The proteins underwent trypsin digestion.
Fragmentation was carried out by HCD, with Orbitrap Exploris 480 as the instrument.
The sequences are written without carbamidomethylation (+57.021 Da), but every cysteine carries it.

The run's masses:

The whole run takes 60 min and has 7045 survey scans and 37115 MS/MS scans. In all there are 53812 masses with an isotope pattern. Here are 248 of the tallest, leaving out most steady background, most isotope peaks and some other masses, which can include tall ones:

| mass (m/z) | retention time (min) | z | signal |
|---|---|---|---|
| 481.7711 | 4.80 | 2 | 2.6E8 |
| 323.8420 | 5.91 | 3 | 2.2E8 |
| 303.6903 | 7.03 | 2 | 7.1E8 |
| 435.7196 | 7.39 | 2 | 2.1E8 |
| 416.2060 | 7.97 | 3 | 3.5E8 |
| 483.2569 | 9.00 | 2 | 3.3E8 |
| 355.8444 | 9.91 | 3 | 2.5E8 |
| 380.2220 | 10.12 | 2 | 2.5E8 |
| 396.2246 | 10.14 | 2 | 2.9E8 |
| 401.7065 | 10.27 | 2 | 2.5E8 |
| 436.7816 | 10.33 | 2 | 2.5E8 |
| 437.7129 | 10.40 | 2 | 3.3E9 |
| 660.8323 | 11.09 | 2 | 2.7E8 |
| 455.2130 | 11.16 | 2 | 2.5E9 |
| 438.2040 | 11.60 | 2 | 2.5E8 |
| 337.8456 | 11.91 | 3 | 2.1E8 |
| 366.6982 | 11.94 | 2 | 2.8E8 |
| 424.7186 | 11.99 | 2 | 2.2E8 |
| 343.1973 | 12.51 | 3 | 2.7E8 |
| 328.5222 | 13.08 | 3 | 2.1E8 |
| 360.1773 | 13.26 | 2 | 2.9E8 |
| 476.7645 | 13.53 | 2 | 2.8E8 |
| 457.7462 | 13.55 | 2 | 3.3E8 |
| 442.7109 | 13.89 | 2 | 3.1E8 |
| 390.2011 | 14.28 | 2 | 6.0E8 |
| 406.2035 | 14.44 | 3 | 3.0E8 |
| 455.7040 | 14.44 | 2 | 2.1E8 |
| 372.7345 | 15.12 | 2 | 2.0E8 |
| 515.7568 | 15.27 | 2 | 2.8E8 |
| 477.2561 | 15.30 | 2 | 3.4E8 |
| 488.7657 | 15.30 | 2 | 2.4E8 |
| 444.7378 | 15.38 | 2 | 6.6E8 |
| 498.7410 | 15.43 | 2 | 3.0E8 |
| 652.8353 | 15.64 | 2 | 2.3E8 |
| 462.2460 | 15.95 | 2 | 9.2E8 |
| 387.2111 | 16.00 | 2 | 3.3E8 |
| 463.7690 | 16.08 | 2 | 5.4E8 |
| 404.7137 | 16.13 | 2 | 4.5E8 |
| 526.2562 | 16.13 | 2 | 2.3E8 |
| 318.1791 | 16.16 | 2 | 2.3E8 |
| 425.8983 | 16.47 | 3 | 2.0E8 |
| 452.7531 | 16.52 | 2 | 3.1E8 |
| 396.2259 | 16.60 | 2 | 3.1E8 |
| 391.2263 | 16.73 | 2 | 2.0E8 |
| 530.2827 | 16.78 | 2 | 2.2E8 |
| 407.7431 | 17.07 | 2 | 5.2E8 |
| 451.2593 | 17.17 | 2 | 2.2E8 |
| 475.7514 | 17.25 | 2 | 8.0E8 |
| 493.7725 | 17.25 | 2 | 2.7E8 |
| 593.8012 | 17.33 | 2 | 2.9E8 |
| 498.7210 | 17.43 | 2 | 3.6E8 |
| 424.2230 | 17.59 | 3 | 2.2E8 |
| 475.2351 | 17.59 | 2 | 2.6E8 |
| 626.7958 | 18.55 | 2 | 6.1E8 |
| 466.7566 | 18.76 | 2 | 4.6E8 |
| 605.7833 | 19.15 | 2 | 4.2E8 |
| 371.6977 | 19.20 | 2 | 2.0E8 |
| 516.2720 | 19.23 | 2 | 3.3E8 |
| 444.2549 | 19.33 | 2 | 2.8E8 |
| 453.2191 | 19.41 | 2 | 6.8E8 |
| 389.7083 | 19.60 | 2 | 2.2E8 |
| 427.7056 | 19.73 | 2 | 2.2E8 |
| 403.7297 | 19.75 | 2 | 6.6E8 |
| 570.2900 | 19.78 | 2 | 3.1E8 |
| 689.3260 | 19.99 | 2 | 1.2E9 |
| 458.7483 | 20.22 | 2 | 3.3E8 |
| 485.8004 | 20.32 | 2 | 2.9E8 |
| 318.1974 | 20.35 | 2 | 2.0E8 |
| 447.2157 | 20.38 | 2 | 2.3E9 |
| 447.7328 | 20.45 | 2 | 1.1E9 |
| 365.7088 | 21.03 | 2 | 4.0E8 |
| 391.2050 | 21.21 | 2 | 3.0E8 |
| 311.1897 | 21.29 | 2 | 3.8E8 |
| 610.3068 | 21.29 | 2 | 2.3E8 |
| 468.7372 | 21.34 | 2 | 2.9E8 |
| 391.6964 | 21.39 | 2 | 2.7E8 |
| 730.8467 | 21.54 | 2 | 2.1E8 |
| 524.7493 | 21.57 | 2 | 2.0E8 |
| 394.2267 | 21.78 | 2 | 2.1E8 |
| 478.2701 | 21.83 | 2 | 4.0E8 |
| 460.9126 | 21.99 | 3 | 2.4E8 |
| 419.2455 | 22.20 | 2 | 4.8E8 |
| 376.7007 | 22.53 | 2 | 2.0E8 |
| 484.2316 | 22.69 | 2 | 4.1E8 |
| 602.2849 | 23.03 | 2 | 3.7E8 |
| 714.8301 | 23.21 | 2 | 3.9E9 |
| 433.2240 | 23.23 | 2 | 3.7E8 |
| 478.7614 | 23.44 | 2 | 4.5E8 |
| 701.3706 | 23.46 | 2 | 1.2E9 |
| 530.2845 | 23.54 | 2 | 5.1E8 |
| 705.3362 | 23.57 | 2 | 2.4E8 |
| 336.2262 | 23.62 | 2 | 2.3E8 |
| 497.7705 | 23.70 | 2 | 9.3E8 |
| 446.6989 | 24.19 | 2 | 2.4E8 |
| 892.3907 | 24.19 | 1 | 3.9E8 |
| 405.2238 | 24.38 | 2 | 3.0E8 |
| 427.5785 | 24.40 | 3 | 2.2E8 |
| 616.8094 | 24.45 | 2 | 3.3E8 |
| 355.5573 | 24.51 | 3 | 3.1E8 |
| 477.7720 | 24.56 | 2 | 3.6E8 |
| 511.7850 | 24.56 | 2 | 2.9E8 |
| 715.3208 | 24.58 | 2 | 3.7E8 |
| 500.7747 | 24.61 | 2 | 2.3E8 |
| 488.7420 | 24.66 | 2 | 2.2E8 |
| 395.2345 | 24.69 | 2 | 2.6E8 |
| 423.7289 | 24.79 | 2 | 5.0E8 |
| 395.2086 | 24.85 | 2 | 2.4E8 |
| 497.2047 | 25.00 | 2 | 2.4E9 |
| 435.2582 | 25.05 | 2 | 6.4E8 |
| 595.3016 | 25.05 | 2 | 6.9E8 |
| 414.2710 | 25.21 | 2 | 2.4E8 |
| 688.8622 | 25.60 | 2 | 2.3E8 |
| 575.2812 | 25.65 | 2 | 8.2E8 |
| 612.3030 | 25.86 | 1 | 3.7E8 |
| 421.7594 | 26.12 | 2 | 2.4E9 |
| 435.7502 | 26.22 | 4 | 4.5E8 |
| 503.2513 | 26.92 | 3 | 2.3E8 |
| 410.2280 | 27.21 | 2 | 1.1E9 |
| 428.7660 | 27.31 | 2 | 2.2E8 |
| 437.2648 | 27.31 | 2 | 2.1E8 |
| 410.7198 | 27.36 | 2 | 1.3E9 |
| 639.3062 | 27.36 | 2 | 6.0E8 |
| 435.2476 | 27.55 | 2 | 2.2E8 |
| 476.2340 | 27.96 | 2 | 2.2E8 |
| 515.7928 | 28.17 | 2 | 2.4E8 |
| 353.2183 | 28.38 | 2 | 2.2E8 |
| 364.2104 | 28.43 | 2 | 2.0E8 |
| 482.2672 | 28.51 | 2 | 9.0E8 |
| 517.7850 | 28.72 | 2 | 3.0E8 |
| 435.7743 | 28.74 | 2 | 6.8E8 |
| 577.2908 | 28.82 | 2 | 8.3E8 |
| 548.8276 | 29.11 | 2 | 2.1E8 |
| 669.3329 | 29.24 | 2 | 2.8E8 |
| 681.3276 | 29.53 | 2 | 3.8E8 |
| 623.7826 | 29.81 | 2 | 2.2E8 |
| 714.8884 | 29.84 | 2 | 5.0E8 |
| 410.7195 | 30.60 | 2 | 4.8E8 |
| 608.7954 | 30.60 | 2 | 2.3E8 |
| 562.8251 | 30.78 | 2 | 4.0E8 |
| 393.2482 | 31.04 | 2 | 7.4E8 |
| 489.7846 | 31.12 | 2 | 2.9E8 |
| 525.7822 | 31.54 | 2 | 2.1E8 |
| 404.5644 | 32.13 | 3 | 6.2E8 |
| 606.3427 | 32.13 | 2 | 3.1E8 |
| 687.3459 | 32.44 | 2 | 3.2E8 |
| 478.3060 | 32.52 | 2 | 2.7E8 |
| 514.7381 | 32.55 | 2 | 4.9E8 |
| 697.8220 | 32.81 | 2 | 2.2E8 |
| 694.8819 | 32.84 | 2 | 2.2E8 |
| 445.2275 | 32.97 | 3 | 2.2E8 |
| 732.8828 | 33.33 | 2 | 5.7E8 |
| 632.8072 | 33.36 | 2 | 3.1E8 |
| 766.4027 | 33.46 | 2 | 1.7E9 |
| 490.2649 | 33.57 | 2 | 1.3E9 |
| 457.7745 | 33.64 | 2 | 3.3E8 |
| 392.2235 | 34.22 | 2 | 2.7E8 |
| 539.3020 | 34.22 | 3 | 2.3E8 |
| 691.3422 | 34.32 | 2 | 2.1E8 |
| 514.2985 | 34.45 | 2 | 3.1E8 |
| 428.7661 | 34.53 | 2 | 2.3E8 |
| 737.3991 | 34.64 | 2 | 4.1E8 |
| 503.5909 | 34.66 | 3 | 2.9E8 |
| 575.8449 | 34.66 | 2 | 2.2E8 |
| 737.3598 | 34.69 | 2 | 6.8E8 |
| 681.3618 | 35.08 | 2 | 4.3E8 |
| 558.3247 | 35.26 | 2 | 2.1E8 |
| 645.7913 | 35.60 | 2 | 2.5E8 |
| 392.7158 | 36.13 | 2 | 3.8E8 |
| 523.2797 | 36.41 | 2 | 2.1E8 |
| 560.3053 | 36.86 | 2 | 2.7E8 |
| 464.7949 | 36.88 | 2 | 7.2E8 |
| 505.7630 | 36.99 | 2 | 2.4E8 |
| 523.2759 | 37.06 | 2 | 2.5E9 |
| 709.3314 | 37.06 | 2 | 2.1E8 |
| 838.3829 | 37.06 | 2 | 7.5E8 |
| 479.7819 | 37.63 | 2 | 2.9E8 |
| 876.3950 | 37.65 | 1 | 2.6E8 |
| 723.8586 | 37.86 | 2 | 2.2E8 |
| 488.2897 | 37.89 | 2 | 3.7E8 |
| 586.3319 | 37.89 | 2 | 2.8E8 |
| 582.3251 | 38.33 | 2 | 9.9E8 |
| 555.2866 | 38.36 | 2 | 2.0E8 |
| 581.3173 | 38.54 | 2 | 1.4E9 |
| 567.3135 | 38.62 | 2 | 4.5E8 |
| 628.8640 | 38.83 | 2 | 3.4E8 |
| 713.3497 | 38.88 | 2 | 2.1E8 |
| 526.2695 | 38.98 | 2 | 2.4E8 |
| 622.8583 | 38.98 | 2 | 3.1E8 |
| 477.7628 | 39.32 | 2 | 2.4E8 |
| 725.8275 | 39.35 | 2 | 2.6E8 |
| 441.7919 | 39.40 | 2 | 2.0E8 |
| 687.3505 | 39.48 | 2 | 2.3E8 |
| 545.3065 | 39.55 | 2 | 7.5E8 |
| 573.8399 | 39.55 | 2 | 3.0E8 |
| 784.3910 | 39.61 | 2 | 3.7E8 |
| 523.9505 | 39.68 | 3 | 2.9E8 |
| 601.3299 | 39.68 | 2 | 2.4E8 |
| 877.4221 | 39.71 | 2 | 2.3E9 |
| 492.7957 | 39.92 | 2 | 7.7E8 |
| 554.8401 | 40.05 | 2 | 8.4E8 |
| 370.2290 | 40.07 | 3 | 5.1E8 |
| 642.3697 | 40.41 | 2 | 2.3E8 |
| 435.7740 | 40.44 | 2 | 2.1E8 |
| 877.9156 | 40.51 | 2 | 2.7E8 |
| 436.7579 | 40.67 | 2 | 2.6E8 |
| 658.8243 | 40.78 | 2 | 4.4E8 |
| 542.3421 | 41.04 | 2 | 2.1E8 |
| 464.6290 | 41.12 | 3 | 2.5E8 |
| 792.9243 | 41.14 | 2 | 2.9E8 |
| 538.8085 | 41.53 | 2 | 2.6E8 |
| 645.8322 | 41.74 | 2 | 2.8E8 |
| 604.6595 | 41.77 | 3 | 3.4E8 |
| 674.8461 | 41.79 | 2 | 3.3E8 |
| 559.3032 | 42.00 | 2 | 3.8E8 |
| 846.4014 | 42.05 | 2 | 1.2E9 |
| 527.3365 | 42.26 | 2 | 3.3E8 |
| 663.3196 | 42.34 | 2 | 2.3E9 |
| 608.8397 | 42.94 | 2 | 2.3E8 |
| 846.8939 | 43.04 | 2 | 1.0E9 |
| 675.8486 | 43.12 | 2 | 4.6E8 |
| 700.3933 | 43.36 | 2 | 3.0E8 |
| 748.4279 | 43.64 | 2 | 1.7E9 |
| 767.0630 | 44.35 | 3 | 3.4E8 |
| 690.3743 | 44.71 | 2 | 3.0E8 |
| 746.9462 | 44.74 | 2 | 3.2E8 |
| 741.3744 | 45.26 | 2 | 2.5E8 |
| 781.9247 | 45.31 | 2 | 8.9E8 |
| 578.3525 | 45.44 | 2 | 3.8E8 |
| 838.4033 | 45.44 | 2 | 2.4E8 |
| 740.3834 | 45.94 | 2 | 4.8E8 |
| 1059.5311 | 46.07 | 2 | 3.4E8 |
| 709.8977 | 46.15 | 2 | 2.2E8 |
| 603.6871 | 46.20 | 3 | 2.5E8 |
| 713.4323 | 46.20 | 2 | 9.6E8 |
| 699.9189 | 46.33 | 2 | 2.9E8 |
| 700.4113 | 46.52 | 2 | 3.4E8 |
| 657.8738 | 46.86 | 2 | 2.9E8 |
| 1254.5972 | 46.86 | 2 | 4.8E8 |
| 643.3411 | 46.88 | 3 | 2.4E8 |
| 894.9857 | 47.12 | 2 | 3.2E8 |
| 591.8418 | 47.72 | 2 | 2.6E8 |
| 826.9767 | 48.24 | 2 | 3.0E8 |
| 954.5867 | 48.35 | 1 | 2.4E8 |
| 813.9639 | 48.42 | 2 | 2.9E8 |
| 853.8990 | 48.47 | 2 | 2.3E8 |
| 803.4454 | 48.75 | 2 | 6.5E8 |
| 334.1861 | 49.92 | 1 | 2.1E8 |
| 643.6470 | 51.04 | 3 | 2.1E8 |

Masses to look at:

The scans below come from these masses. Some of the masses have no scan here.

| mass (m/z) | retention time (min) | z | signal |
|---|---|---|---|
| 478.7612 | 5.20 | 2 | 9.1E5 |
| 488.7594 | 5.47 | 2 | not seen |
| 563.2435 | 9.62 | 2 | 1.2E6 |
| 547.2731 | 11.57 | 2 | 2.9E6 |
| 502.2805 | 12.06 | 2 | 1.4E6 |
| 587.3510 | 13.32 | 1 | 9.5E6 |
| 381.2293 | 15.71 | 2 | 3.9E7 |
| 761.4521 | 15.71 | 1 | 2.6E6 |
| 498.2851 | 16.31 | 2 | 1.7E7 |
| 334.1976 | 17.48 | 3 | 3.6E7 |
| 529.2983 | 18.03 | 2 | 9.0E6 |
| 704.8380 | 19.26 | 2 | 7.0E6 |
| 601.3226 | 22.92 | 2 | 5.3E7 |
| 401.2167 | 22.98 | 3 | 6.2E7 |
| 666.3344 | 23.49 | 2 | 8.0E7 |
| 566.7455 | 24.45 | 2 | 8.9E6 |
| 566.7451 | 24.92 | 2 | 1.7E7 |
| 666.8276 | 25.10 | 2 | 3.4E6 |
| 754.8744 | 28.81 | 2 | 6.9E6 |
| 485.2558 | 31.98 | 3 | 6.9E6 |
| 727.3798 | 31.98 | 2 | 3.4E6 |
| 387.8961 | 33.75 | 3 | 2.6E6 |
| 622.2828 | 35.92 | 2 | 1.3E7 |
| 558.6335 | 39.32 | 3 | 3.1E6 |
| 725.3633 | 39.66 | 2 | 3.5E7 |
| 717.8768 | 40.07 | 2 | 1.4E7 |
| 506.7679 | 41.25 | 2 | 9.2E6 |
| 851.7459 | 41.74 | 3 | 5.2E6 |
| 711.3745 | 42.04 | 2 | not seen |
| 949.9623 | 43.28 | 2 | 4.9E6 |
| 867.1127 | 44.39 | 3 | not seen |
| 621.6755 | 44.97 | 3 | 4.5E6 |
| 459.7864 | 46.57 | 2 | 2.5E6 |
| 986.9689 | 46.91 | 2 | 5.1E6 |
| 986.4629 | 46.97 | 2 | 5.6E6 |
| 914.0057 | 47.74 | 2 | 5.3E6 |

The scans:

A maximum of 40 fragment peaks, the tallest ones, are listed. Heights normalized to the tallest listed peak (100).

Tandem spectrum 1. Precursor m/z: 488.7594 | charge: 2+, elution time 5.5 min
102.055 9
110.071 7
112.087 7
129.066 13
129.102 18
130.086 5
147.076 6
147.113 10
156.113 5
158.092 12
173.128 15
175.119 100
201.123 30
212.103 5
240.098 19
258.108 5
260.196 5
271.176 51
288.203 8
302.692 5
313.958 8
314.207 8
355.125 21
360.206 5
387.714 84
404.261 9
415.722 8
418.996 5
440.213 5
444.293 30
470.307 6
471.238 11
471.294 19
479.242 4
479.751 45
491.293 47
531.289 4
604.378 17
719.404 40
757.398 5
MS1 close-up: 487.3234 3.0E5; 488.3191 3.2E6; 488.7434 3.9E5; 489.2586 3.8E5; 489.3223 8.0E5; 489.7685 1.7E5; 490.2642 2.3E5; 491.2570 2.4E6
Matched peaks: a1 at 102.06, imm. R-17 at 112.09, y1-17 at 158.09, internal IS-28 at 173.13, y1 at 175.12, internal IS at 201.12, b2-18 at 240.10, b2 at 258.11, y5(2+) at 302.69, b3-18 at 355.13, y6(2+) at 360.21, y3 at 404.26, y7-17(2+) at 415.72, parent-18(2+) at 479.75, y4 at 491.29, y5 at 604.38, y6 at 719.40
Candidate: EQDISTKR
Match probability: 90%

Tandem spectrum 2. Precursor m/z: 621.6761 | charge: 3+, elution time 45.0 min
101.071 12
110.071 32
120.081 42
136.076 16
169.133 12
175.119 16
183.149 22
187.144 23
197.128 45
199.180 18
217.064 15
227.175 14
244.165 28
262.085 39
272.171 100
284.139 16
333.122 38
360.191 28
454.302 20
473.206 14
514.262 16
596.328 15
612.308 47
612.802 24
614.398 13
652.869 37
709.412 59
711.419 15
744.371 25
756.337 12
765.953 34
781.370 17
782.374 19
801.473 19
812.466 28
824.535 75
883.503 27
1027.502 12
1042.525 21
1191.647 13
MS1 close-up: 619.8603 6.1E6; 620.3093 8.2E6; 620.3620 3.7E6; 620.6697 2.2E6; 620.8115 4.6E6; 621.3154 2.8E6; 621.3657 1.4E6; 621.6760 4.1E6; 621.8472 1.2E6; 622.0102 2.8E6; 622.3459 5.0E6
Matched peaks: imm. H at 110.07, y1 at 175.12, b2 at 262.09, b3 at 333.12, y11(2+) at 596.33, y6 at 614.40, y12(2+) at 652.87, y13(2+) at 709.41, y14(2+) at 765.95, y15(2+) at 801.47, y8 at 824.54, y11 at 1191.65
Candidate: M(+15.99)NAIIIDDHPLAIAAIR
Match probability: 99%

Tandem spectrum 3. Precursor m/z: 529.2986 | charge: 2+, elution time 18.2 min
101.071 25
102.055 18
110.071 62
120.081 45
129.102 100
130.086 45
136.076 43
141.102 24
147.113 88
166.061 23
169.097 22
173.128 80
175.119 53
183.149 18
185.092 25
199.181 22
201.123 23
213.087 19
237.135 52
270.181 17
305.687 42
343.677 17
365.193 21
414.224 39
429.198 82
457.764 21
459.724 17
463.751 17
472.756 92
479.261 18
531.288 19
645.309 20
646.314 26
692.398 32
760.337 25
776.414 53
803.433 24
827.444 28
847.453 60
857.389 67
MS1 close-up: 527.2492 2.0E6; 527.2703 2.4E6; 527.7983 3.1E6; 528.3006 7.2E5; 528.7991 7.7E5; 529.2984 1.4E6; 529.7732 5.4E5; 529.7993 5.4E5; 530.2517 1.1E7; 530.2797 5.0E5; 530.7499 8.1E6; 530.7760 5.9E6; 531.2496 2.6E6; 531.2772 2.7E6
Matched peaks: y1-18 at 129.10, y1-17 at 130.09, y1 at 147.11, a2 at 183.15, y10-18(2+) at 463.75, y10(2+) at 472.76, y8 at 776.41, y9 at 847.45
Candidate: LPASTTVSGPK
Match probability: 90%

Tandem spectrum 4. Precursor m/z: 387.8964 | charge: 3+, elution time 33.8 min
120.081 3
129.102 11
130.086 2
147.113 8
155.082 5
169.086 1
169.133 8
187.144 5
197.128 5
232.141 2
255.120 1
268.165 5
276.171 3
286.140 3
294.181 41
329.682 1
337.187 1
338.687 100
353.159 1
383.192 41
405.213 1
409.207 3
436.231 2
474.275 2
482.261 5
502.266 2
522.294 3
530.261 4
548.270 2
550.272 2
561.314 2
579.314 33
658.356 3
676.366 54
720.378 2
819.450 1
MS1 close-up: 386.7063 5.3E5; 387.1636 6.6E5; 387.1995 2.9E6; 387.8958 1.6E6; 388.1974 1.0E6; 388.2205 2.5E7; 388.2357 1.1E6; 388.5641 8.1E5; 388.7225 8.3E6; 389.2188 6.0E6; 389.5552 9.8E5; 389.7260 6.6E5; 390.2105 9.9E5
Matched peaks: imm. F at 120.08, a2 at 187.14, b2-18 at 197.13, y2 at 232.14, y4 at 436.23, y9(2+) at 474.28, y5 at 550.27, y7 at 720.38, y8 at 819.45
Candidate: TIKVGINGFGR
Match probability: 90%
Looks chimeric with: VPGLDFK (2+, m/z 388.22): y1 at 147.11, y2 at 294.18, y3 at 409.21, b5 at 482.26, y4 at 522.29, y5 at 579.31, y6 at 676.37

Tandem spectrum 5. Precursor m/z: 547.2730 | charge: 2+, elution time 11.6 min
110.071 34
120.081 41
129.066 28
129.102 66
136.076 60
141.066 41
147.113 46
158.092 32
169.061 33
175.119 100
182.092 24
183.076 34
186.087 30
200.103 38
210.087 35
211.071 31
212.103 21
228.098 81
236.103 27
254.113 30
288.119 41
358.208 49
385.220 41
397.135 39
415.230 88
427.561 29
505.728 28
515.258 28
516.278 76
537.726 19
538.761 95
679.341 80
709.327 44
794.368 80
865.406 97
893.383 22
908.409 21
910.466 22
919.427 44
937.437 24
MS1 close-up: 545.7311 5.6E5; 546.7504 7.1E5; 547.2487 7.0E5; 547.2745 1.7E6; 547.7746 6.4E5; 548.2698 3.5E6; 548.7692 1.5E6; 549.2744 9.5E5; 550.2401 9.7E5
Matched peaks: imm. Y at 136.08, y1-17 at 158.09, y1 at 175.12, b3 at 385.22, parent-17(2+) at 538.76, y6 at 709.33, b8 at 919.43, y8 at 937.44
Candidate: RIDQAYGDR
Match probability: 45%
Other possibilities: RLDQAYGDR (45%)
Leucine and isoleucine cannot be told apart here.

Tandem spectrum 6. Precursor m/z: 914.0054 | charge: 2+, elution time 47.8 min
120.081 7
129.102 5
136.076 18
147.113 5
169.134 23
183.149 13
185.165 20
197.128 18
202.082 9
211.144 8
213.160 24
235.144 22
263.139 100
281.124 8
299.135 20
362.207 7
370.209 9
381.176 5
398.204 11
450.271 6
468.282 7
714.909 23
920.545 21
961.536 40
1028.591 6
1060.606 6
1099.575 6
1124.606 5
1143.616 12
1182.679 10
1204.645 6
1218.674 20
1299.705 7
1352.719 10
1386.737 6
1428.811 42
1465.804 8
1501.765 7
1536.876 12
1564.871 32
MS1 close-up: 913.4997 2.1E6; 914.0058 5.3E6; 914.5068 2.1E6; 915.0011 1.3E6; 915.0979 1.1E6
Matched peaks: imm. F at 120.08, a2 at 185.17, b2 at 213.16, y2 at 263.14, y3 at 362.21, y10 at 1028.59, b11 at 1099.58, y11 at 1143.62, y13 at 1299.71, y14 at 1386.74, b15 at 1465.80, y15 at 1501.77, a16 at 1536.88, b16 at 1564.87
Candidate: IVIDSGVDSGRPIGVVPF
Match probability: 99%

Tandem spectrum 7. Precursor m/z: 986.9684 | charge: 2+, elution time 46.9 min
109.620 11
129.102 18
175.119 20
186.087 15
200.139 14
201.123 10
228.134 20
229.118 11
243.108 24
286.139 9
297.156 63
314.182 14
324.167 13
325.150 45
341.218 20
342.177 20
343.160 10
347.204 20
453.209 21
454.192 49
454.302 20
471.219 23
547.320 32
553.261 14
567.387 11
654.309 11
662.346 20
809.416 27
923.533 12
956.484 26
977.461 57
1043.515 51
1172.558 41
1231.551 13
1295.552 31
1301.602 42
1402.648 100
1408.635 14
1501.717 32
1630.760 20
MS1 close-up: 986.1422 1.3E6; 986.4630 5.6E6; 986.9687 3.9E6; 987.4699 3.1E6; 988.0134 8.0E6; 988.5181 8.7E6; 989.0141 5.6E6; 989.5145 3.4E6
Matched peaks: y1 at 175.12, b2 at 186.09, internal VT at 201.12, internal VE at 229.12, b3 at 243.11, internal GVE at 286.14, a4 at 314.18, b4-18 at 324.17, b4-17 at 325.15, b4 at 342.18, internal GGVE at 343.16, y3 at 347.20, b5-18 at 453.21, b5-17 at 454.19, b5 at 471.22, y5 at 547.32, b6-17 at 553.26, b7-17 at 654.31, y6 at 662.35, y7 at 809.42, y8 at 956.48, parent-18(2+) at 977.46, y9 at 1043.52, y10 at 1172.56, y11 at 1301.60, y12 at 1402.65, y13 at 1501.72, y14 at 1630.76
Candidate: QGGVEVTEESFFDTVTAR selected as M+1
Match probability: 99%

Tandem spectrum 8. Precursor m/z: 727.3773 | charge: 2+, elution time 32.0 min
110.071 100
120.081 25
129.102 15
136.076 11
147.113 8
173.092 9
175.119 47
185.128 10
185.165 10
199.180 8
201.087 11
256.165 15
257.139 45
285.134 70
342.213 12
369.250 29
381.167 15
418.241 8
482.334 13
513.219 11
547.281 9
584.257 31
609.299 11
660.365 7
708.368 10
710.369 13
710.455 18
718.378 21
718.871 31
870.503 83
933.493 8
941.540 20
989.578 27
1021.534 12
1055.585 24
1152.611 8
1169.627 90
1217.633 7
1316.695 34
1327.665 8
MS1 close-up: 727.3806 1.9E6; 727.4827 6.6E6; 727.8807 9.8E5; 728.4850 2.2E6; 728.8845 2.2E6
Matched peaks: imm. H at 110.07, imm. F at 120.08, y1 at 175.12, a2 at 257.14, b2 at 285.13, b3-18 at 381.17, y4 at 418.24, b4 at 513.22, y5 at 547.28, b5 at 584.26, y6 at 660.37, parent-18(2+) at 718.38, parent-17(2+) at 718.87, y8 at 870.50, y9 at 941.54, y10 at 1055.59, y11 at 1169.63, y12 at 1316.70
Candidate: HFNNAPIIEVSGR
Match probability: 99%

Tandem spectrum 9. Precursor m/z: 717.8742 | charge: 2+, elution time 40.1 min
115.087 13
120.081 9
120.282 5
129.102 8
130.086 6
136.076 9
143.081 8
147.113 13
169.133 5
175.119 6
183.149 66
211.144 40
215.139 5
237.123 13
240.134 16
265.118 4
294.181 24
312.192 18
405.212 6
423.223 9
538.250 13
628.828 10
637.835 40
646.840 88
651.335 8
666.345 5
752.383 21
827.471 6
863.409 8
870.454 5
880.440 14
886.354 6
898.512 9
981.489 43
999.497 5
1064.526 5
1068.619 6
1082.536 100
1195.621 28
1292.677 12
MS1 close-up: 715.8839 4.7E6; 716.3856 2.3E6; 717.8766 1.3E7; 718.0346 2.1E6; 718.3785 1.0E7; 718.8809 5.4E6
Matched peaks: a2 at 115.09, imm. F at 120.08, y1-18 at 129.10, y1-17 at 130.09, b2 at 143.08, y1 at 147.11, internal PL-28 at 183.15, internal PL at 211.14, internal LT at 215.14, b3 at 240.13, y2 at 294.18, internal PLT at 312.19, y3-18 at 405.21, y3 at 423.22, y4 at 538.25, y11-18(2+) at 637.84, y11(2+) at 646.84, y5 at 651.34, b7-17 at 666.35, y6 at 752.38, y7-17 at 863.41, y7 at 880.44, y8 at 981.49, y9-18 at 1064.53, y9 at 1082.54, y10 at 1195.62, y11 at 1292.68
Candidate: AAPLTTQTIDEFK
Match probability: 99%

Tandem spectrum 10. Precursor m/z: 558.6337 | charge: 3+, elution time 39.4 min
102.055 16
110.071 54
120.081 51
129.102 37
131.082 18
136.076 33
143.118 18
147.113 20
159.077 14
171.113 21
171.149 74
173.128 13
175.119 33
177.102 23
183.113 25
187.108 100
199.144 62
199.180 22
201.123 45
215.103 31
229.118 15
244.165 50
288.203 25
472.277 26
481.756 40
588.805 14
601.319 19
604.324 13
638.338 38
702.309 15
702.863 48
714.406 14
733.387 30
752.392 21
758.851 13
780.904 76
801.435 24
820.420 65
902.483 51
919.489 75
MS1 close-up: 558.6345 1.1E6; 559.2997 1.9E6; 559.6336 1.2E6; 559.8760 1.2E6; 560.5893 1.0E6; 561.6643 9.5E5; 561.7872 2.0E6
Matched peaks: imm. E at 102.06, imm. Y at 136.08, a2 at 143.12, b2 at 171.11, y1 at 175.12, y2 at 288.20, y7(2+) at 481.76, y9(2+) at 588.81, y10(2+) at 638.34, y11(2+) at 702.86, y12(2+) at 752.39, y13(2+) at 780.90
Candidate: LGVEVVDERPYELR
Match probability: 99%

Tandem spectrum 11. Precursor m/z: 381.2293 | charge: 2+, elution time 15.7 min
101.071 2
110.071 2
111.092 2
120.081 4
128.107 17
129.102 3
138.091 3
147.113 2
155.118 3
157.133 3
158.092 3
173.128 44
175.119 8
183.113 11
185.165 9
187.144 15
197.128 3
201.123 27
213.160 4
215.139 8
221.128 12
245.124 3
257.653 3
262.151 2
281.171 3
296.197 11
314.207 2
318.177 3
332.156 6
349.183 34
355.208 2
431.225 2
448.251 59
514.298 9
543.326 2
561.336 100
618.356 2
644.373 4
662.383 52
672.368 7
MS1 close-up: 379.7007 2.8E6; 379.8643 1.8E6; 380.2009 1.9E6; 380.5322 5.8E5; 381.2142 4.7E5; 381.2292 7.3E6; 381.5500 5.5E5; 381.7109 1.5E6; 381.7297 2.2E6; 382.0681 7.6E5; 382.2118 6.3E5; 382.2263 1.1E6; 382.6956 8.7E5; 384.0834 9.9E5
Matched peaks: y1-17 at 158.09, a2 at 173.13, y1 at 175.12, b2-18 at 183.11, internal LV-28 at 185.17, internal TL-28 at 187.14, internal TL-18 at 197.13, b2 at 201.12, internal LV at 213.16, internal TL at 215.14, y2-17 at 245.12, y2 at 262.15, y5(2+) at 281.17, b3-18 at 296.20, b3 at 314.21, y3-17 at 332.16, y3 at 349.18, y4-17 at 431.23, y4 at 448.25, y5-18 at 543.33, y5 at 561.34, y6-18 at 644.37, y6 at 662.38
Candidate: VTLVSSR
Match probability: 99%

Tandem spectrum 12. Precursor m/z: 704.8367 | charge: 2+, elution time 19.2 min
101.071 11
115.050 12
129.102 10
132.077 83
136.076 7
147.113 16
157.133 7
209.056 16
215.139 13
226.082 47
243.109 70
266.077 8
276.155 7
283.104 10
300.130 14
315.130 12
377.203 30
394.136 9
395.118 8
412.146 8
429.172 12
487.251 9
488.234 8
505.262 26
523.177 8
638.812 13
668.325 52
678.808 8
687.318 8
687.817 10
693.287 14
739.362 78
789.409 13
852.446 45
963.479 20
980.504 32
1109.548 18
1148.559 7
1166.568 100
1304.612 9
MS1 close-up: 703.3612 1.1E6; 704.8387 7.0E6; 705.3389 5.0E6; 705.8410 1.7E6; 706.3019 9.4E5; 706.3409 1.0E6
Matched peaks: imm. Q at 101.07, y1-18 at 129.10, imm. Y at 136.08, y1 at 147.11, b2-17 at 226.08, b2 at 243.11, y2 at 276.16, b3-17 at 283.10, b3 at 300.13, internal QGE at 315.13, y3 at 377.20, b4-17 at 412.15, b4 at 429.17, y4-18 at 487.25, y4-17 at 488.23, y4 at 505.26, y11-18(2+) at 638.81, y5 at 668.33, y6 at 739.36, y7 at 852.45, y8-17 at 963.48, y8 at 980.50, y9 at 1109.55, y10-18 at 1148.56, y10 at 1166.57
Candidate: NQGEQLAYQTEK
Match probability: 99%

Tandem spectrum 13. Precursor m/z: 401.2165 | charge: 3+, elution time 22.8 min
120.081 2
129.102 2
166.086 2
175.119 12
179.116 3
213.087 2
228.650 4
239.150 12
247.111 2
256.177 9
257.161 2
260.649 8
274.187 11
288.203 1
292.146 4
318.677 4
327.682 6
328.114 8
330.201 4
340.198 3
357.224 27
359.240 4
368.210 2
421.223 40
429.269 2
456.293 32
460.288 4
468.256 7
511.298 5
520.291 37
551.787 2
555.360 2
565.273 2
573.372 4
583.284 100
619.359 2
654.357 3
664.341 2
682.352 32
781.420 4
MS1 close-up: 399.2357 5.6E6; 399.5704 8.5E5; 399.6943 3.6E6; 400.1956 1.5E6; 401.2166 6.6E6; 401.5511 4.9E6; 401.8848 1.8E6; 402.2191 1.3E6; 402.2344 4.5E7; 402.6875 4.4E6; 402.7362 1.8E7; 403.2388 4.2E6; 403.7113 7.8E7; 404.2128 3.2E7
Matched peaks: b2-17(2+) at 120.08, y1 at 175.12, internal PD at 213.09, y4-64(2+) at 228.65, b2-17 at 239.15, internal VM(+15.99) at 247.11, b2 at 256.18, y2-17 at 257.16, y4(2+) at 260.65, y2 at 274.19, b5(2+) at 292.15, internal PDD at 328.11, y3-64 at 357.22, y3 at 421.22, y4-64 at 456.29, b4 at 468.26, y4 at 520.29, y9(2+) at 551.79, y5-64 at 555.36, b5-18 at 565.27, b5 at 583.28, y5 at 619.36, a6 at 654.36, b6-18 at 664.34, b6 at 682.35, b7 at 781.42
Candidate: VRPDDVVM(+15.99)VR
Match probability: 99%

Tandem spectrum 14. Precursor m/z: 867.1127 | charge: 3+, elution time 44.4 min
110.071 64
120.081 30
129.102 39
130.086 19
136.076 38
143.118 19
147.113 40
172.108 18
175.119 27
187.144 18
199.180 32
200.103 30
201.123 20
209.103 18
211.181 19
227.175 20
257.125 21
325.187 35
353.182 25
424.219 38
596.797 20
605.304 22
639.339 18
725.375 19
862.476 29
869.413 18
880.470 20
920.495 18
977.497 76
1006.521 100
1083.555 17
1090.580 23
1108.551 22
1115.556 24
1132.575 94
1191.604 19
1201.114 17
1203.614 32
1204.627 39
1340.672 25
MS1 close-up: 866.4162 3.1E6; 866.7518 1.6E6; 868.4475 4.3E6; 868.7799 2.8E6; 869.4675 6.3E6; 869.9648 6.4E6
Matched peaks: imm. H at 110.07, imm. F at 120.08, imm. Y at 136.08, a2 at 172.11, y1 at 175.12, b2 at 200.10, internal HA at 209.10, b3 at 257.13, internal PQV at 325.19, b4-17 at 353.18, b5-17 at 424.22, y6-17 at 605.30, b14-18(2+) at 725.38, y9 at 920.50, y19(2+) at 1006.52, y21-64(2+) at 1083.56, y21(2+) at 1115.56, y11 at 1132.58, y23-18(2+) at 1191.60, y12 at 1203.61, y12 isotope at 1204.63, y13 at 1340.67
Candidate: QAGIAM(+15.99)PQVAIYHAPDINAFATGAR
Match probability: 90%

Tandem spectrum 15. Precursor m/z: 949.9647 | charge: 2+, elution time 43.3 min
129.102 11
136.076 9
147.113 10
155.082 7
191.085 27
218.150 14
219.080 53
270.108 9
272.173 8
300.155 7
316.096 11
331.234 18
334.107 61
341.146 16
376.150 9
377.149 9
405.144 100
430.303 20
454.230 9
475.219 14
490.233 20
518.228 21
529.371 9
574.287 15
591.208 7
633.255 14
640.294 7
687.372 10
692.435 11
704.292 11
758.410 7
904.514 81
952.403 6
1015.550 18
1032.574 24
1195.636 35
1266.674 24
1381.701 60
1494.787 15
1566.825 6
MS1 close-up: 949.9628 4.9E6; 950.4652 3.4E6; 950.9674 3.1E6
Matched peaks: y1-18 at 129.10, imm. Y at 136.08, y1 at 147.11, b2-64 at 155.08, a2 at 191.09, y2 at 218.15, b2 at 219.08, b3-64 at 270.11, internal DAI at 300.16, b3-18 at 316.10, y3 at 331.23, b3 at 334.11, b4-64 at 341.15, internal PDY at 376.15, a4 at 377.15, b4 at 405.14, y4 at 430.30, b5-64 at 454.23, internal PDYV at 475.22, a5 at 490.23, b5 at 518.23, y5 at 529.37, internal PDYVV at 574.29, b6 at 633.26, b7-64 at 640.29, internal PDYVVL at 687.37, y6 at 692.44, b7 at 704.29, y8 at 904.51, y9-17 at 1015.55, y9 at 1032.57, y10 at 1195.64, y11 at 1266.67, y12 at 1381.70, y13 at 1494.79
Candidate: M(+15.99)ADAIDAYQPDYVVLAK
Match probability: 99%

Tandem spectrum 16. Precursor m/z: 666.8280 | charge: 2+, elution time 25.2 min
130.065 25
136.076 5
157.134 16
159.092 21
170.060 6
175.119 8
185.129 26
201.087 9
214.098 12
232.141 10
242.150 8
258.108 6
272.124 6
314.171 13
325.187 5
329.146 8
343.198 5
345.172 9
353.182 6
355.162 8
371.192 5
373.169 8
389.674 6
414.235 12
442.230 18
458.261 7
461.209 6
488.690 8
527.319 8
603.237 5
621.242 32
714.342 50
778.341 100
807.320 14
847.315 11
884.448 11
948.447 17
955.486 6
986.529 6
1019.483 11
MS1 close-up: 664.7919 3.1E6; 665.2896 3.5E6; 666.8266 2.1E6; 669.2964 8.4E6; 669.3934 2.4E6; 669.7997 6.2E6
Matched peaks: a2 at 157.13, y1 at 175.12, b2 at 185.13, internal AGI at 242.15, internal EAG at 258.11, internal AEA at 272.12, b3 at 314.17, internal AEAG at 329.15, internal EAGI at 371.19, y6(2+) at 389.67, a5 at 414.24, b5 at 442.23, y6-64 at 714.34, y6 at 778.34, y8-64 at 884.45, y8 at 948.45, y9-64 at 955.49, y9 at 1019.48
Candidate: LAEAGIPTQ(+0.98)M(+15.99)ER
Match probability: 95%

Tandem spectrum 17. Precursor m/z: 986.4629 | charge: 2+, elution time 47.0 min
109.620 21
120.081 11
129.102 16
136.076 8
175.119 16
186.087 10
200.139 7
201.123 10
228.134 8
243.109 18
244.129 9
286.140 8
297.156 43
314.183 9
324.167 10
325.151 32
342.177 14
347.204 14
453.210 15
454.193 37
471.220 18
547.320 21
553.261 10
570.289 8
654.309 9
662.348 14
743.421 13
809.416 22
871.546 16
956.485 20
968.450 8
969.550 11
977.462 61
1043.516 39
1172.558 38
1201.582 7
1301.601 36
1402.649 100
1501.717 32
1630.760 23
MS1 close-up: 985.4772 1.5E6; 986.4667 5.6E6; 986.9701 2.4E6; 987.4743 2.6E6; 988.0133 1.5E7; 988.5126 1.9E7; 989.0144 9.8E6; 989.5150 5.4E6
Matched peaks: imm. F at 120.08, y1 at 175.12, b2 at 186.09, internal VT at 201.12, b3 at 243.11, internal GVE at 286.14, a4 at 314.18, b4-18 at 324.17, b4-17 at 325.15, b4 at 342.18, y3 at 347.20, b5-18 at 453.21, b5-17 at 454.19, b5 at 471.22, y5 at 547.32, b6-17 at 553.26, b6 at 570.29, b7-17 at 654.31, y6 at 662.35, y7 at 809.42, y8 at 956.49, parent-18(2+) at 977.46, y9 at 1043.52, y10 at 1172.56, y11 at 1301.60, y12 at 1402.65, y13 at 1501.72, y14 at 1630.76
Candidate: QGGVEVTEESFFDTVTAR
Match probability: 90%

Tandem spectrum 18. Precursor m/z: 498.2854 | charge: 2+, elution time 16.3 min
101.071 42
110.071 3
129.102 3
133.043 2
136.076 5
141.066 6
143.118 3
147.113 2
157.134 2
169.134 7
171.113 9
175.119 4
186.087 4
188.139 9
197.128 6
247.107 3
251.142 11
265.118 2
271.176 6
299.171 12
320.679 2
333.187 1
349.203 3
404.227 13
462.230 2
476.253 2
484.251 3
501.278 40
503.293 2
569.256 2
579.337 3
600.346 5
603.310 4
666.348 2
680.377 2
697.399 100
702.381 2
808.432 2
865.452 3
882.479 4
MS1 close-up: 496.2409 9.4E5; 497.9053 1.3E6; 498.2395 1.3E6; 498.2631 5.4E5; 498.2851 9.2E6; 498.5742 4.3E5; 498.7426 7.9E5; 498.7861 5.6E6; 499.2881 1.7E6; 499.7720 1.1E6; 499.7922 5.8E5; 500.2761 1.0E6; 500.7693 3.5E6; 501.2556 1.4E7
Matched peaks: imm. Q at 101.07, a2 at 143.12, internal PV-28 at 169.13, b2 at 171.11, y1 at 175.12, internal GQ at 186.09, internal PV at 197.13, y5(2+) at 251.14, a3 at 271.18, b3 at 299.17, y3 at 333.19, y7(2+) at 349.20, y4 at 404.23, y5-17 at 484.25, y5 at 501.28, y6 at 600.35, y7-17 at 680.38, y7 at 697.40, y8-17 at 808.43, y9-17 at 865.45, y9 at 882.48
Candidate: LGQPVPAGTR
Match probability: 99%

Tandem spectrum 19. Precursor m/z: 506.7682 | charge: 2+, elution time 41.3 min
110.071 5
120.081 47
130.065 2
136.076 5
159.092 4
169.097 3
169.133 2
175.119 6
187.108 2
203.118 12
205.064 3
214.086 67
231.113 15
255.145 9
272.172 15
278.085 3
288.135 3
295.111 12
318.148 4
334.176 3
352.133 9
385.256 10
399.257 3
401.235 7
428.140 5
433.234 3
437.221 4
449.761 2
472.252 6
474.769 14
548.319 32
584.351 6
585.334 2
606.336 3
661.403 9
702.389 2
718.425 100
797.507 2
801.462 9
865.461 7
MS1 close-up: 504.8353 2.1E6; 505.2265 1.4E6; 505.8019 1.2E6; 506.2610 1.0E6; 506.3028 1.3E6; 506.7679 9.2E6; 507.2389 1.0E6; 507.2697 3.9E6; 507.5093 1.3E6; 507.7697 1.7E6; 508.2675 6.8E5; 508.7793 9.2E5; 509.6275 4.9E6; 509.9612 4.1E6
Matched peaks: imm. F at 120.08, imm. Y at 136.08, y1 at 175.12, internal M(+15.99)G at 205.06, b2-64 at 231.11, y2-17 at 255.15, y2 at 272.17, b3-64 at 288.14, b2 at 295.11, internal M(+15.99)GL at 318.15, internal GLY at 334.18, b3 at 352.13, y3 at 385.26, y7-64(2+) at 401.24, y7(2+) at 433.23, parent-64(2+) at 474.77, y4 at 548.32, y5 at 661.40, y6 at 718.43, y7-64 at 801.46, y7 at 865.46
Candidate: FM(+15.99)GLYLPR
Match probability: 99%

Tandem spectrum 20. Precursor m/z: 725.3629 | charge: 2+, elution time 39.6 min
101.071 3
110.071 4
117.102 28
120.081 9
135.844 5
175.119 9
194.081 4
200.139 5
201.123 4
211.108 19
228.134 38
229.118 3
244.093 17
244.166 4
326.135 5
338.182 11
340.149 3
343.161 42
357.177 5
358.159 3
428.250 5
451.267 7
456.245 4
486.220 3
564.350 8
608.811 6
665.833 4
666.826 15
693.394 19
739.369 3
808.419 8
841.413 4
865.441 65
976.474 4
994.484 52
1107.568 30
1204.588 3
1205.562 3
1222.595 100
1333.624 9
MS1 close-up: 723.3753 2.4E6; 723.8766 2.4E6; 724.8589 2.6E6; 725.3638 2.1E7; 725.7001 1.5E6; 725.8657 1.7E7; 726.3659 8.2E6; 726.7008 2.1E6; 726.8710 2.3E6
Matched peaks: imm. Q at 101.07, y1 at 175.12, a2 at 200.14, internal DL-28 at 201.12, b2-17 at 211.11, b2 at 228.13, internal DL at 229.12, internal QD at 244.09, b3-17 at 326.14, y2 at 338.18, internal DLE-18 at 340.15, b3 at 343.16, internal QDL at 357.18, internal DLE at 358.16, a4 at 428.25, y3 at 451.27, b4 at 456.25, internal QDLE at 486.22, y4 at 564.35, y11-18(2+) at 666.83, y5 at 693.39, y6 at 808.42, y7 at 865.44, y8-18 at 976.47, y8 at 994.48, y9 at 1107.57, y10-18 at 1204.59, y10-17 at 1205.56, y10 at 1222.60, y11-17 at 1333.62
Candidate: VQDLEGDELLYR
Match probability: 99%

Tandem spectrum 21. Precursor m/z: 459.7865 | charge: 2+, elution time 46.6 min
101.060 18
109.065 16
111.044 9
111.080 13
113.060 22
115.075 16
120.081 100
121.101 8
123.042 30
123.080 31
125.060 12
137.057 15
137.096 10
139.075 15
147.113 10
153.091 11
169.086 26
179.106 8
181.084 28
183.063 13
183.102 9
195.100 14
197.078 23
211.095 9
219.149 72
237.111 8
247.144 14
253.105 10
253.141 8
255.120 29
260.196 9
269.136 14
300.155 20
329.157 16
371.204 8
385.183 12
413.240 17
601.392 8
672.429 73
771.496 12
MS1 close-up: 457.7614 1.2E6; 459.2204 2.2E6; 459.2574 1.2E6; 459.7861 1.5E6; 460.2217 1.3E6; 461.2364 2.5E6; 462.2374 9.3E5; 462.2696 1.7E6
Matched peaks: imm. F at 120.08, y1 at 147.11, a2 at 219.15, b2 at 247.14, y2 at 260.20, internal ALD at 300.16, internal ALDL at 413.24, y5 at 601.39, y6 at 672.43, y7 at 771.50
Candidate: FVALDLLK
Match probability: 99%

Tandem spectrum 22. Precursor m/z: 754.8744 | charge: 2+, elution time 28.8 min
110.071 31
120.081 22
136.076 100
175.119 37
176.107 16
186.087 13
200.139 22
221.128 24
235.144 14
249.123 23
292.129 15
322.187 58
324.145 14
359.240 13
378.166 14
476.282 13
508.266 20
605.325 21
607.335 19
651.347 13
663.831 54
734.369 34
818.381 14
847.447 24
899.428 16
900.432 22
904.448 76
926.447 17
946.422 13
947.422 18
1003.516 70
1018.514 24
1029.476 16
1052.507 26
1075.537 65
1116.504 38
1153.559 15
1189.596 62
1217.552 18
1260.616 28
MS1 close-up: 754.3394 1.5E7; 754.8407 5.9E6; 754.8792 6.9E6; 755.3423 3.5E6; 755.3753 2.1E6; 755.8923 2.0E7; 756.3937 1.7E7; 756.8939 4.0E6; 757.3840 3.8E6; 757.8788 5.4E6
Matched peaks: imm. F at 120.08, y1 at 175.12, a2 at 221.13, b2 at 249.12, y4 at 476.28, y5 at 605.33, y6 at 734.37, y7 at 847.45, y9 at 1018.51, y10 at 1075.54, b11-18 at 1116.50, y12 at 1260.62
Candidate: FTGQGGNLEETVTR
Match probability: 90%

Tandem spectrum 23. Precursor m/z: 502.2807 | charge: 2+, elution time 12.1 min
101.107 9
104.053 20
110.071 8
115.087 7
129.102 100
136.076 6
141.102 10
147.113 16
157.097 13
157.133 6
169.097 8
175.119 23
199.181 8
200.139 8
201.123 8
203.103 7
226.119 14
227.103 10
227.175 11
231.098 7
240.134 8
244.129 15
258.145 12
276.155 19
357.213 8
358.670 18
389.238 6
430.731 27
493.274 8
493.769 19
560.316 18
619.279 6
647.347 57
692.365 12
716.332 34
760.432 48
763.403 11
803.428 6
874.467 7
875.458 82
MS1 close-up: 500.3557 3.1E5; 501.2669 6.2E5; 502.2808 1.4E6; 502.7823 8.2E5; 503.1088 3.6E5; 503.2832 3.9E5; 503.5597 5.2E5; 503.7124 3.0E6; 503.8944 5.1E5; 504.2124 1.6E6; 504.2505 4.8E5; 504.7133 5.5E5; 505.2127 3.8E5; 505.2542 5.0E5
Matched peaks: a1 at 101.11, y1 at 175.12, internal IS at 201.12, b2-18 at 226.12, b2-17 at 227.10, b2 at 244.13, b3 at 357.21, parent-18(2+) at 493.27, parent-17(2+) at 493.77, y5 at 560.32, y6 at 647.35, y7 at 760.43, y8 at 875.46
Candidate: KDISSANLR
Match probability: 99%

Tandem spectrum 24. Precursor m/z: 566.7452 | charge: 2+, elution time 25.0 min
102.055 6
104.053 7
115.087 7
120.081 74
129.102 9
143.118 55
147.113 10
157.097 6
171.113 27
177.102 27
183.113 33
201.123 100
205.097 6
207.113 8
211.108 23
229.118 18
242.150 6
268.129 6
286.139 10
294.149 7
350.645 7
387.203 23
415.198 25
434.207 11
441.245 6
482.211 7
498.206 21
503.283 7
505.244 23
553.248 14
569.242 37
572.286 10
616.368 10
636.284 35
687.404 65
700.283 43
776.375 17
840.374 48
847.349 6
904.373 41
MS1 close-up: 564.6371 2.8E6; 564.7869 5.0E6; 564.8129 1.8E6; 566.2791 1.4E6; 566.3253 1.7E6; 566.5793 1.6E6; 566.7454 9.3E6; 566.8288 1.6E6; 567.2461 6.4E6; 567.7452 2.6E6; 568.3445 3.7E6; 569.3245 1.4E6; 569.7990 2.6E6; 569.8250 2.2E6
Matched peaks: a1 at 102.06, imm. M at 104.05, imm. F at 120.08, y1-18 at 129.10, y1 at 147.11, internal VG at 157.10, internal GF-28 at 177.10, a2 at 201.12, internal GF at 205.10, b2-18 at 211.11, b2 at 229.12, b3-18 at 268.13, b3 at 286.14, y2 at 294.15, y6(2+) at 350.65, b4-18 at 415.20, y4-64 at 434.21, y4 at 498.21, y5-64 at 505.24, y5 at 569.24, y6-64 at 636.28, y6 at 700.28, y8-64 at 840.37, y7 at 847.35, y8 at 904.37
Candidate: EVGFMAGM(+15.99)M(+15.99)K
Match probability: 95%
Other possibilities: EVGFM(+15.99)AGMM(+15.99)K (5%)
The fragments leave the site open.

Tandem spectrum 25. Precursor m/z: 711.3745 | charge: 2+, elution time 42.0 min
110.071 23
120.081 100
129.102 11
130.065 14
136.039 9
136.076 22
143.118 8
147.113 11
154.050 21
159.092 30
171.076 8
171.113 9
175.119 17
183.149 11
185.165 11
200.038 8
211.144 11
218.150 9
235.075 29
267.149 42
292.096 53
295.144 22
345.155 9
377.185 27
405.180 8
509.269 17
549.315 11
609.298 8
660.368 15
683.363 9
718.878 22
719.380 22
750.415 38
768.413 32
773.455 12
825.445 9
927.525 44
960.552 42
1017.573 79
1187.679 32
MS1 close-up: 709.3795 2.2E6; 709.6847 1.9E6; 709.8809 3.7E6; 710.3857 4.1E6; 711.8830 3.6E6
Matched peaks: y1-18 at 129.10, imm. Y at 136.08, y1 at 147.11, b2-64 at 171.08, y2 at 218.15, b2 at 235.08, b3 at 292.10, a4 at 377.19, b4 at 405.18, y4 at 509.27, y7 at 750.42, y9 at 960.55, y10 at 1017.57, y12 at 1187.68
Candidate: SM(+15.99)GLGPIGAIYQAK
Match probability: 99%

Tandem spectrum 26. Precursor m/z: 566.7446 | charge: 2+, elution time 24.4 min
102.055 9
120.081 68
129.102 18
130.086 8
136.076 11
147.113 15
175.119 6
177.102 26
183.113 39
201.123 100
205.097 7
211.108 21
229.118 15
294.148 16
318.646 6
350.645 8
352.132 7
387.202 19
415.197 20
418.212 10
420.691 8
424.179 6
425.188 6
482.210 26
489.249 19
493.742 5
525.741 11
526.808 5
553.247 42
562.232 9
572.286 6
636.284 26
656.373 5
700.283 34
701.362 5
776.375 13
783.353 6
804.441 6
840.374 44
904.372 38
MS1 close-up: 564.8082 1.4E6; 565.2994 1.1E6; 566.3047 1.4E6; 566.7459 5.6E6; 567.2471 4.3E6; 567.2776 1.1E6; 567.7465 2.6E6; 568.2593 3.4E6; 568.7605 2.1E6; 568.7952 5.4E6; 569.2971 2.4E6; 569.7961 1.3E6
Same precursor as scan 24. A modification may sit on another residue here, which would move the fragments between the two sites. Shared peaks include that scan's b2, y1, y2, y6, y6(2+) and y8.
Matched peaks: a1 at 102.06, imm. F at 120.08, y1-18 at 129.10, y1-17 at 130.09, y1 at 147.11, internal GF-28 at 177.10, a2 at 201.12, internal GF at 205.10, b2-18 at 211.11, b2 at 229.12, y2 at 294.15, y6-64(2+) at 318.65, y6(2+) at 350.65, internal GFM(+15.99) at 352.13, b4-18 at 415.20, y4-64 at 418.21, y7(2+) at 424.18, y3 at 425.19, y4 at 482.21, y5-64 at 489.25, y5 at 553.25, b5-18 at 562.23, y6-64 at 636.28, y6 at 700.28, y7-64 at 783.35, y8-64 at 840.37, y8 at 904.37
Candidate: EVGFM(+15.99)AGMM(+15.99)K
Match probability: 95%

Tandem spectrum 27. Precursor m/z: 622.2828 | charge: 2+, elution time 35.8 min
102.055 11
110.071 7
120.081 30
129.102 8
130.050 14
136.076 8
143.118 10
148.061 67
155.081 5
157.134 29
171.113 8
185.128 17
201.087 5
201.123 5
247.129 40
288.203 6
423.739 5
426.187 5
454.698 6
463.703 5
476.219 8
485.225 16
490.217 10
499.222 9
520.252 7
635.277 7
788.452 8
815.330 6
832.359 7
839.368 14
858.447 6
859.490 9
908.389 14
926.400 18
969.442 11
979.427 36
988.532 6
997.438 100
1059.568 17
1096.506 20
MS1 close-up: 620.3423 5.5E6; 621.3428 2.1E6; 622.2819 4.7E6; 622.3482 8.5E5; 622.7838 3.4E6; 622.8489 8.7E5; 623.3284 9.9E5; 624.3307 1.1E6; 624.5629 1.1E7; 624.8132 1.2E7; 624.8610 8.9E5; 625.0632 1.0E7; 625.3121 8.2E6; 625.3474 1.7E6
Matched peaks: imm. E at 102.06, imm. H at 110.07, imm. F at 120.08, y1-18 at 130.05, internal AV-28 at 143.12, y1 at 148.06, b2 at 155.08, internal AV at 171.11, y2 at 247.13, b9-18(2+) at 454.70, b9(2+) at 463.70, b10-18(2+) at 490.22, b10(2+) at 499.22, b5 at 520.25, b6 at 635.28, b8 at 839.37, b9-18 at 908.39, b9 at 926.40, a10 at 969.44, b10-18 at 979.43, b10 at 997.44, b11 at 1096.51
Candidate: GPLDHDGFSAVE
Match probability: 99%

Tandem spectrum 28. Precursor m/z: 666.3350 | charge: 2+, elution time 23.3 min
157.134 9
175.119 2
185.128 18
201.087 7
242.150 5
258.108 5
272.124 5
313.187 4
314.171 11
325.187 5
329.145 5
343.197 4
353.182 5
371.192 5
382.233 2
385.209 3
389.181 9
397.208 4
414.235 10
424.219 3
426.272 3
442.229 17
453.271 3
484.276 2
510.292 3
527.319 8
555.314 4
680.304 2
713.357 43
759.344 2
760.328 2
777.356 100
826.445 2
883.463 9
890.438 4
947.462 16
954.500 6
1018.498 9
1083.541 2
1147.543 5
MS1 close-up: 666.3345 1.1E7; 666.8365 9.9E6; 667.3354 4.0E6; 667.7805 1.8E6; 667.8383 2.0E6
Relative to scan 16, this peptide measures about 0.99 Da lighter. Recurring here: that scan's b2, b3, b5 and y1. Moved by the same mass, divided by the ion's charge: scan 16's y6 to 777.36, y6(2+) to 389.18, y8 to 947.46, y9 to 1018.50.
Matched peaks: a2 at 157.13, y1 at 175.12, b2 at 185.13, internal AE at 201.09, internal AGI at 242.15, internal EAG at 258.11, internal AEA at 272.12, b3 at 314.17, internal AEAG at 329.15, internal EAGI at 371.19, b4 at 385.21, y6(2+) at 389.18, a5 at 414.24, b5-18 at 424.22, b5 at 442.23, a6 at 527.32, b6 at 555.31, y5 at 680.30, y6-64 at 713.36, y6-18 at 759.34, y6-17 at 760.33, y6 at 777.36, y7-64 at 826.45, y8-64 at 883.46, y7 at 890.44, y8 at 947.46, y9-64 at 954.50, y9 at 1018.50, y10-64 at 1083.54, y10 at 1147.54
Candidate: LAEAGIPTQM(+15.99)ER
Match probability: 99%

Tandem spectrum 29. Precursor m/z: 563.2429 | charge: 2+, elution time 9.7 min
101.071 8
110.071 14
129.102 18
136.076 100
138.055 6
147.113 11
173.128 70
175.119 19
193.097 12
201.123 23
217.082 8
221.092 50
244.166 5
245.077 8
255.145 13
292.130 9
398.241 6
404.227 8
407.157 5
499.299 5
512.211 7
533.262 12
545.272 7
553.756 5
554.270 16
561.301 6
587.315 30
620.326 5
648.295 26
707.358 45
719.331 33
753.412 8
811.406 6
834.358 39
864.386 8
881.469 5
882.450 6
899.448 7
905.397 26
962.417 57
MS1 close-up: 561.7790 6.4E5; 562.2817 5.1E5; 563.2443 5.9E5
Matched peaks: imm. Q at 101.07, imm. Y at 136.08, y1 at 175.12, a2 at 193.10, internal DE-28 at 217.08, b2 at 221.09, internal DE at 245.08, b3 at 292.13, y3 at 404.23, b4 at 407.16, y5 at 648.30, y6 at 719.33, y7 at 834.36, y8 at 905.40, y9 at 962.42
Candidate: YGADADEQTR
Match probability: 99%

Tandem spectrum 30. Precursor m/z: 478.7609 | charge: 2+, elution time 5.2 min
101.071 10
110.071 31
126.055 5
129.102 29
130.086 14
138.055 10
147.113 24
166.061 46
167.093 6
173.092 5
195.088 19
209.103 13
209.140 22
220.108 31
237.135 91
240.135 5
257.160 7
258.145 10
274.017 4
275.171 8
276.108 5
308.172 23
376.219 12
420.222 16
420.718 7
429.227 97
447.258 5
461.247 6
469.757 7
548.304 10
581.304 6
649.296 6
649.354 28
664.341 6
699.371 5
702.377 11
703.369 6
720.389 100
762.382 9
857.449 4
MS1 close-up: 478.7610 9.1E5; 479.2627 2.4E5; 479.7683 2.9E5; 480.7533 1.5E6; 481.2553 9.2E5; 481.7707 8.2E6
Matched peaks: imm. Q at 101.07, imm. H at 110.07, y1-18 at 129.10, y1-17 at 130.09, y1 at 147.11, internal AT at 173.09, internal HA at 209.10, a2 at 209.14, b2 at 237.14, y2-18 at 257.16, y2-17 at 258.15, y2 at 275.17, b3 at 308.17, y3 at 376.22, y8-18(2+) at 420.22, y8-17(2+) at 420.72, y8(2+) at 429.23, y4 at 447.26, parent-18(2+) at 469.76, y5 at 548.30, b6 at 581.30, y6 at 649.35, b7-18 at 664.34, y7-18 at 702.38, y7-17 at 703.37, y7 at 720.39, y8 at 857.45
Candidate: VHATTATQK
Match probability: 99%

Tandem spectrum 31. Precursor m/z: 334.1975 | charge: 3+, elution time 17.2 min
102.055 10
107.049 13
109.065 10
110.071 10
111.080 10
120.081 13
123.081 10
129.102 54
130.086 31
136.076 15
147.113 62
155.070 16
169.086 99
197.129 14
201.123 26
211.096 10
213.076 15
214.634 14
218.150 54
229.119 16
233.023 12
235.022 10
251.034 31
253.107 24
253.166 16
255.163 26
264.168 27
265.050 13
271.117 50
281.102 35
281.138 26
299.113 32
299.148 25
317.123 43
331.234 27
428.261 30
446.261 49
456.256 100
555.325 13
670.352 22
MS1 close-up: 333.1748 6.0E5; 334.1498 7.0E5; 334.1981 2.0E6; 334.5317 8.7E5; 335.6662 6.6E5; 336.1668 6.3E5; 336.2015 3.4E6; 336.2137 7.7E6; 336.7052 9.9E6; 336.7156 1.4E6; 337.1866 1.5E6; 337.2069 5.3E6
Matched peaks: imm. E at 102.06, y1-18 at 129.10, y1-17 at 130.09, y1 at 147.11, y2-17 at 201.12, y2 at 218.15, b2-17 at 253.17, y3 at 331.23, a4 at 428.26, y4 at 446.26, b4 at 456.26, b5 at 555.33, b6 at 670.35
Candidate: LRGEVDLAK
Match probability: 99%

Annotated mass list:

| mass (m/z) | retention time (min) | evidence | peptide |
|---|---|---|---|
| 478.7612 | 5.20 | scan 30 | VHATTATQK |
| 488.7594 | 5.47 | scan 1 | EQDISTKR |
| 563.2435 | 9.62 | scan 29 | YGADADEQTR |
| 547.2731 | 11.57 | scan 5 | RIDQAYGDR (I or L uncertain) |
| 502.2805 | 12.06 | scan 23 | KDISSANLR |
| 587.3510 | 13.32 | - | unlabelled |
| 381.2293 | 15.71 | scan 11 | VTLVSSR |
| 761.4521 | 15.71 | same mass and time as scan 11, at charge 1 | VTLVSSR |
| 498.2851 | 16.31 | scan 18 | LGQPVPAGTR |
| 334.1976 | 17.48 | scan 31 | LRGEVDLAK |
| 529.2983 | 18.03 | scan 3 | LPASTTVSGPK |
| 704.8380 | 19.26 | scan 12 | NQGEQLAYQTEK |
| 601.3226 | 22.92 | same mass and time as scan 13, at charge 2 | VRPDDVVM(+15.99)VR |
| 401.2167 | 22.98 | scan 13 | VRPDDVVM(+15.99)VR |
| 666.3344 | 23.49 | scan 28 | LAEAGIPTQM(+15.99)ER |
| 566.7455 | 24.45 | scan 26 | EVGFM(+15.99)AGMM(+15.99)K |
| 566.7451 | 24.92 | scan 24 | EVGFMAGM(+15.99)M(+15.99)K (site uncertain) |
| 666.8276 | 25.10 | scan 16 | LAEAGIPTQ(+0.98)M(+15.99)ER |
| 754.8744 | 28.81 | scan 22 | FTGQGGNLEETVTR |
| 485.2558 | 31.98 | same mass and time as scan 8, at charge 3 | HFNNAPIIEVSGR |
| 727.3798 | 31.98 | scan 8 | HFNNAPIIEVSGR |
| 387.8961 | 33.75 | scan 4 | TIKVGINGFGR |
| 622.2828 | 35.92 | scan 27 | GPLDHDGFSAVE |
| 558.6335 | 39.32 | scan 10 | LGVEVVDERPYELR |
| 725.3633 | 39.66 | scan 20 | VQDLEGDELLYR |
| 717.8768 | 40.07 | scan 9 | AAPLTTQTIDEFK |
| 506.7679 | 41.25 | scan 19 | FM(+15.99)GLYLPR |
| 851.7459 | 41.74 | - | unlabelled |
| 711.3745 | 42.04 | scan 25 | SM(+15.99)GLGPIGAIYQAK |
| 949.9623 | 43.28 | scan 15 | M(+15.99)ADAIDAYQPDYVVLAK |
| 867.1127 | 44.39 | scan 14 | QAGIAM(+15.99)PQVAIYHAPDINAFATGAR |
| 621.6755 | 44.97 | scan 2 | M(+15.99)NAIIIDDHPLAIAAIR |
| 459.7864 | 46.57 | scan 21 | FVALDLLK |
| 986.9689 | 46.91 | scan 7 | QGGVEVTEESFFDTVTAR selected as M+1 |
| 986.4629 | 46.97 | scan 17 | QGGVEVTEESFFDTVTAR |
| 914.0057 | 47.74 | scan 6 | IVIDSGVDSGRPIGVVPF |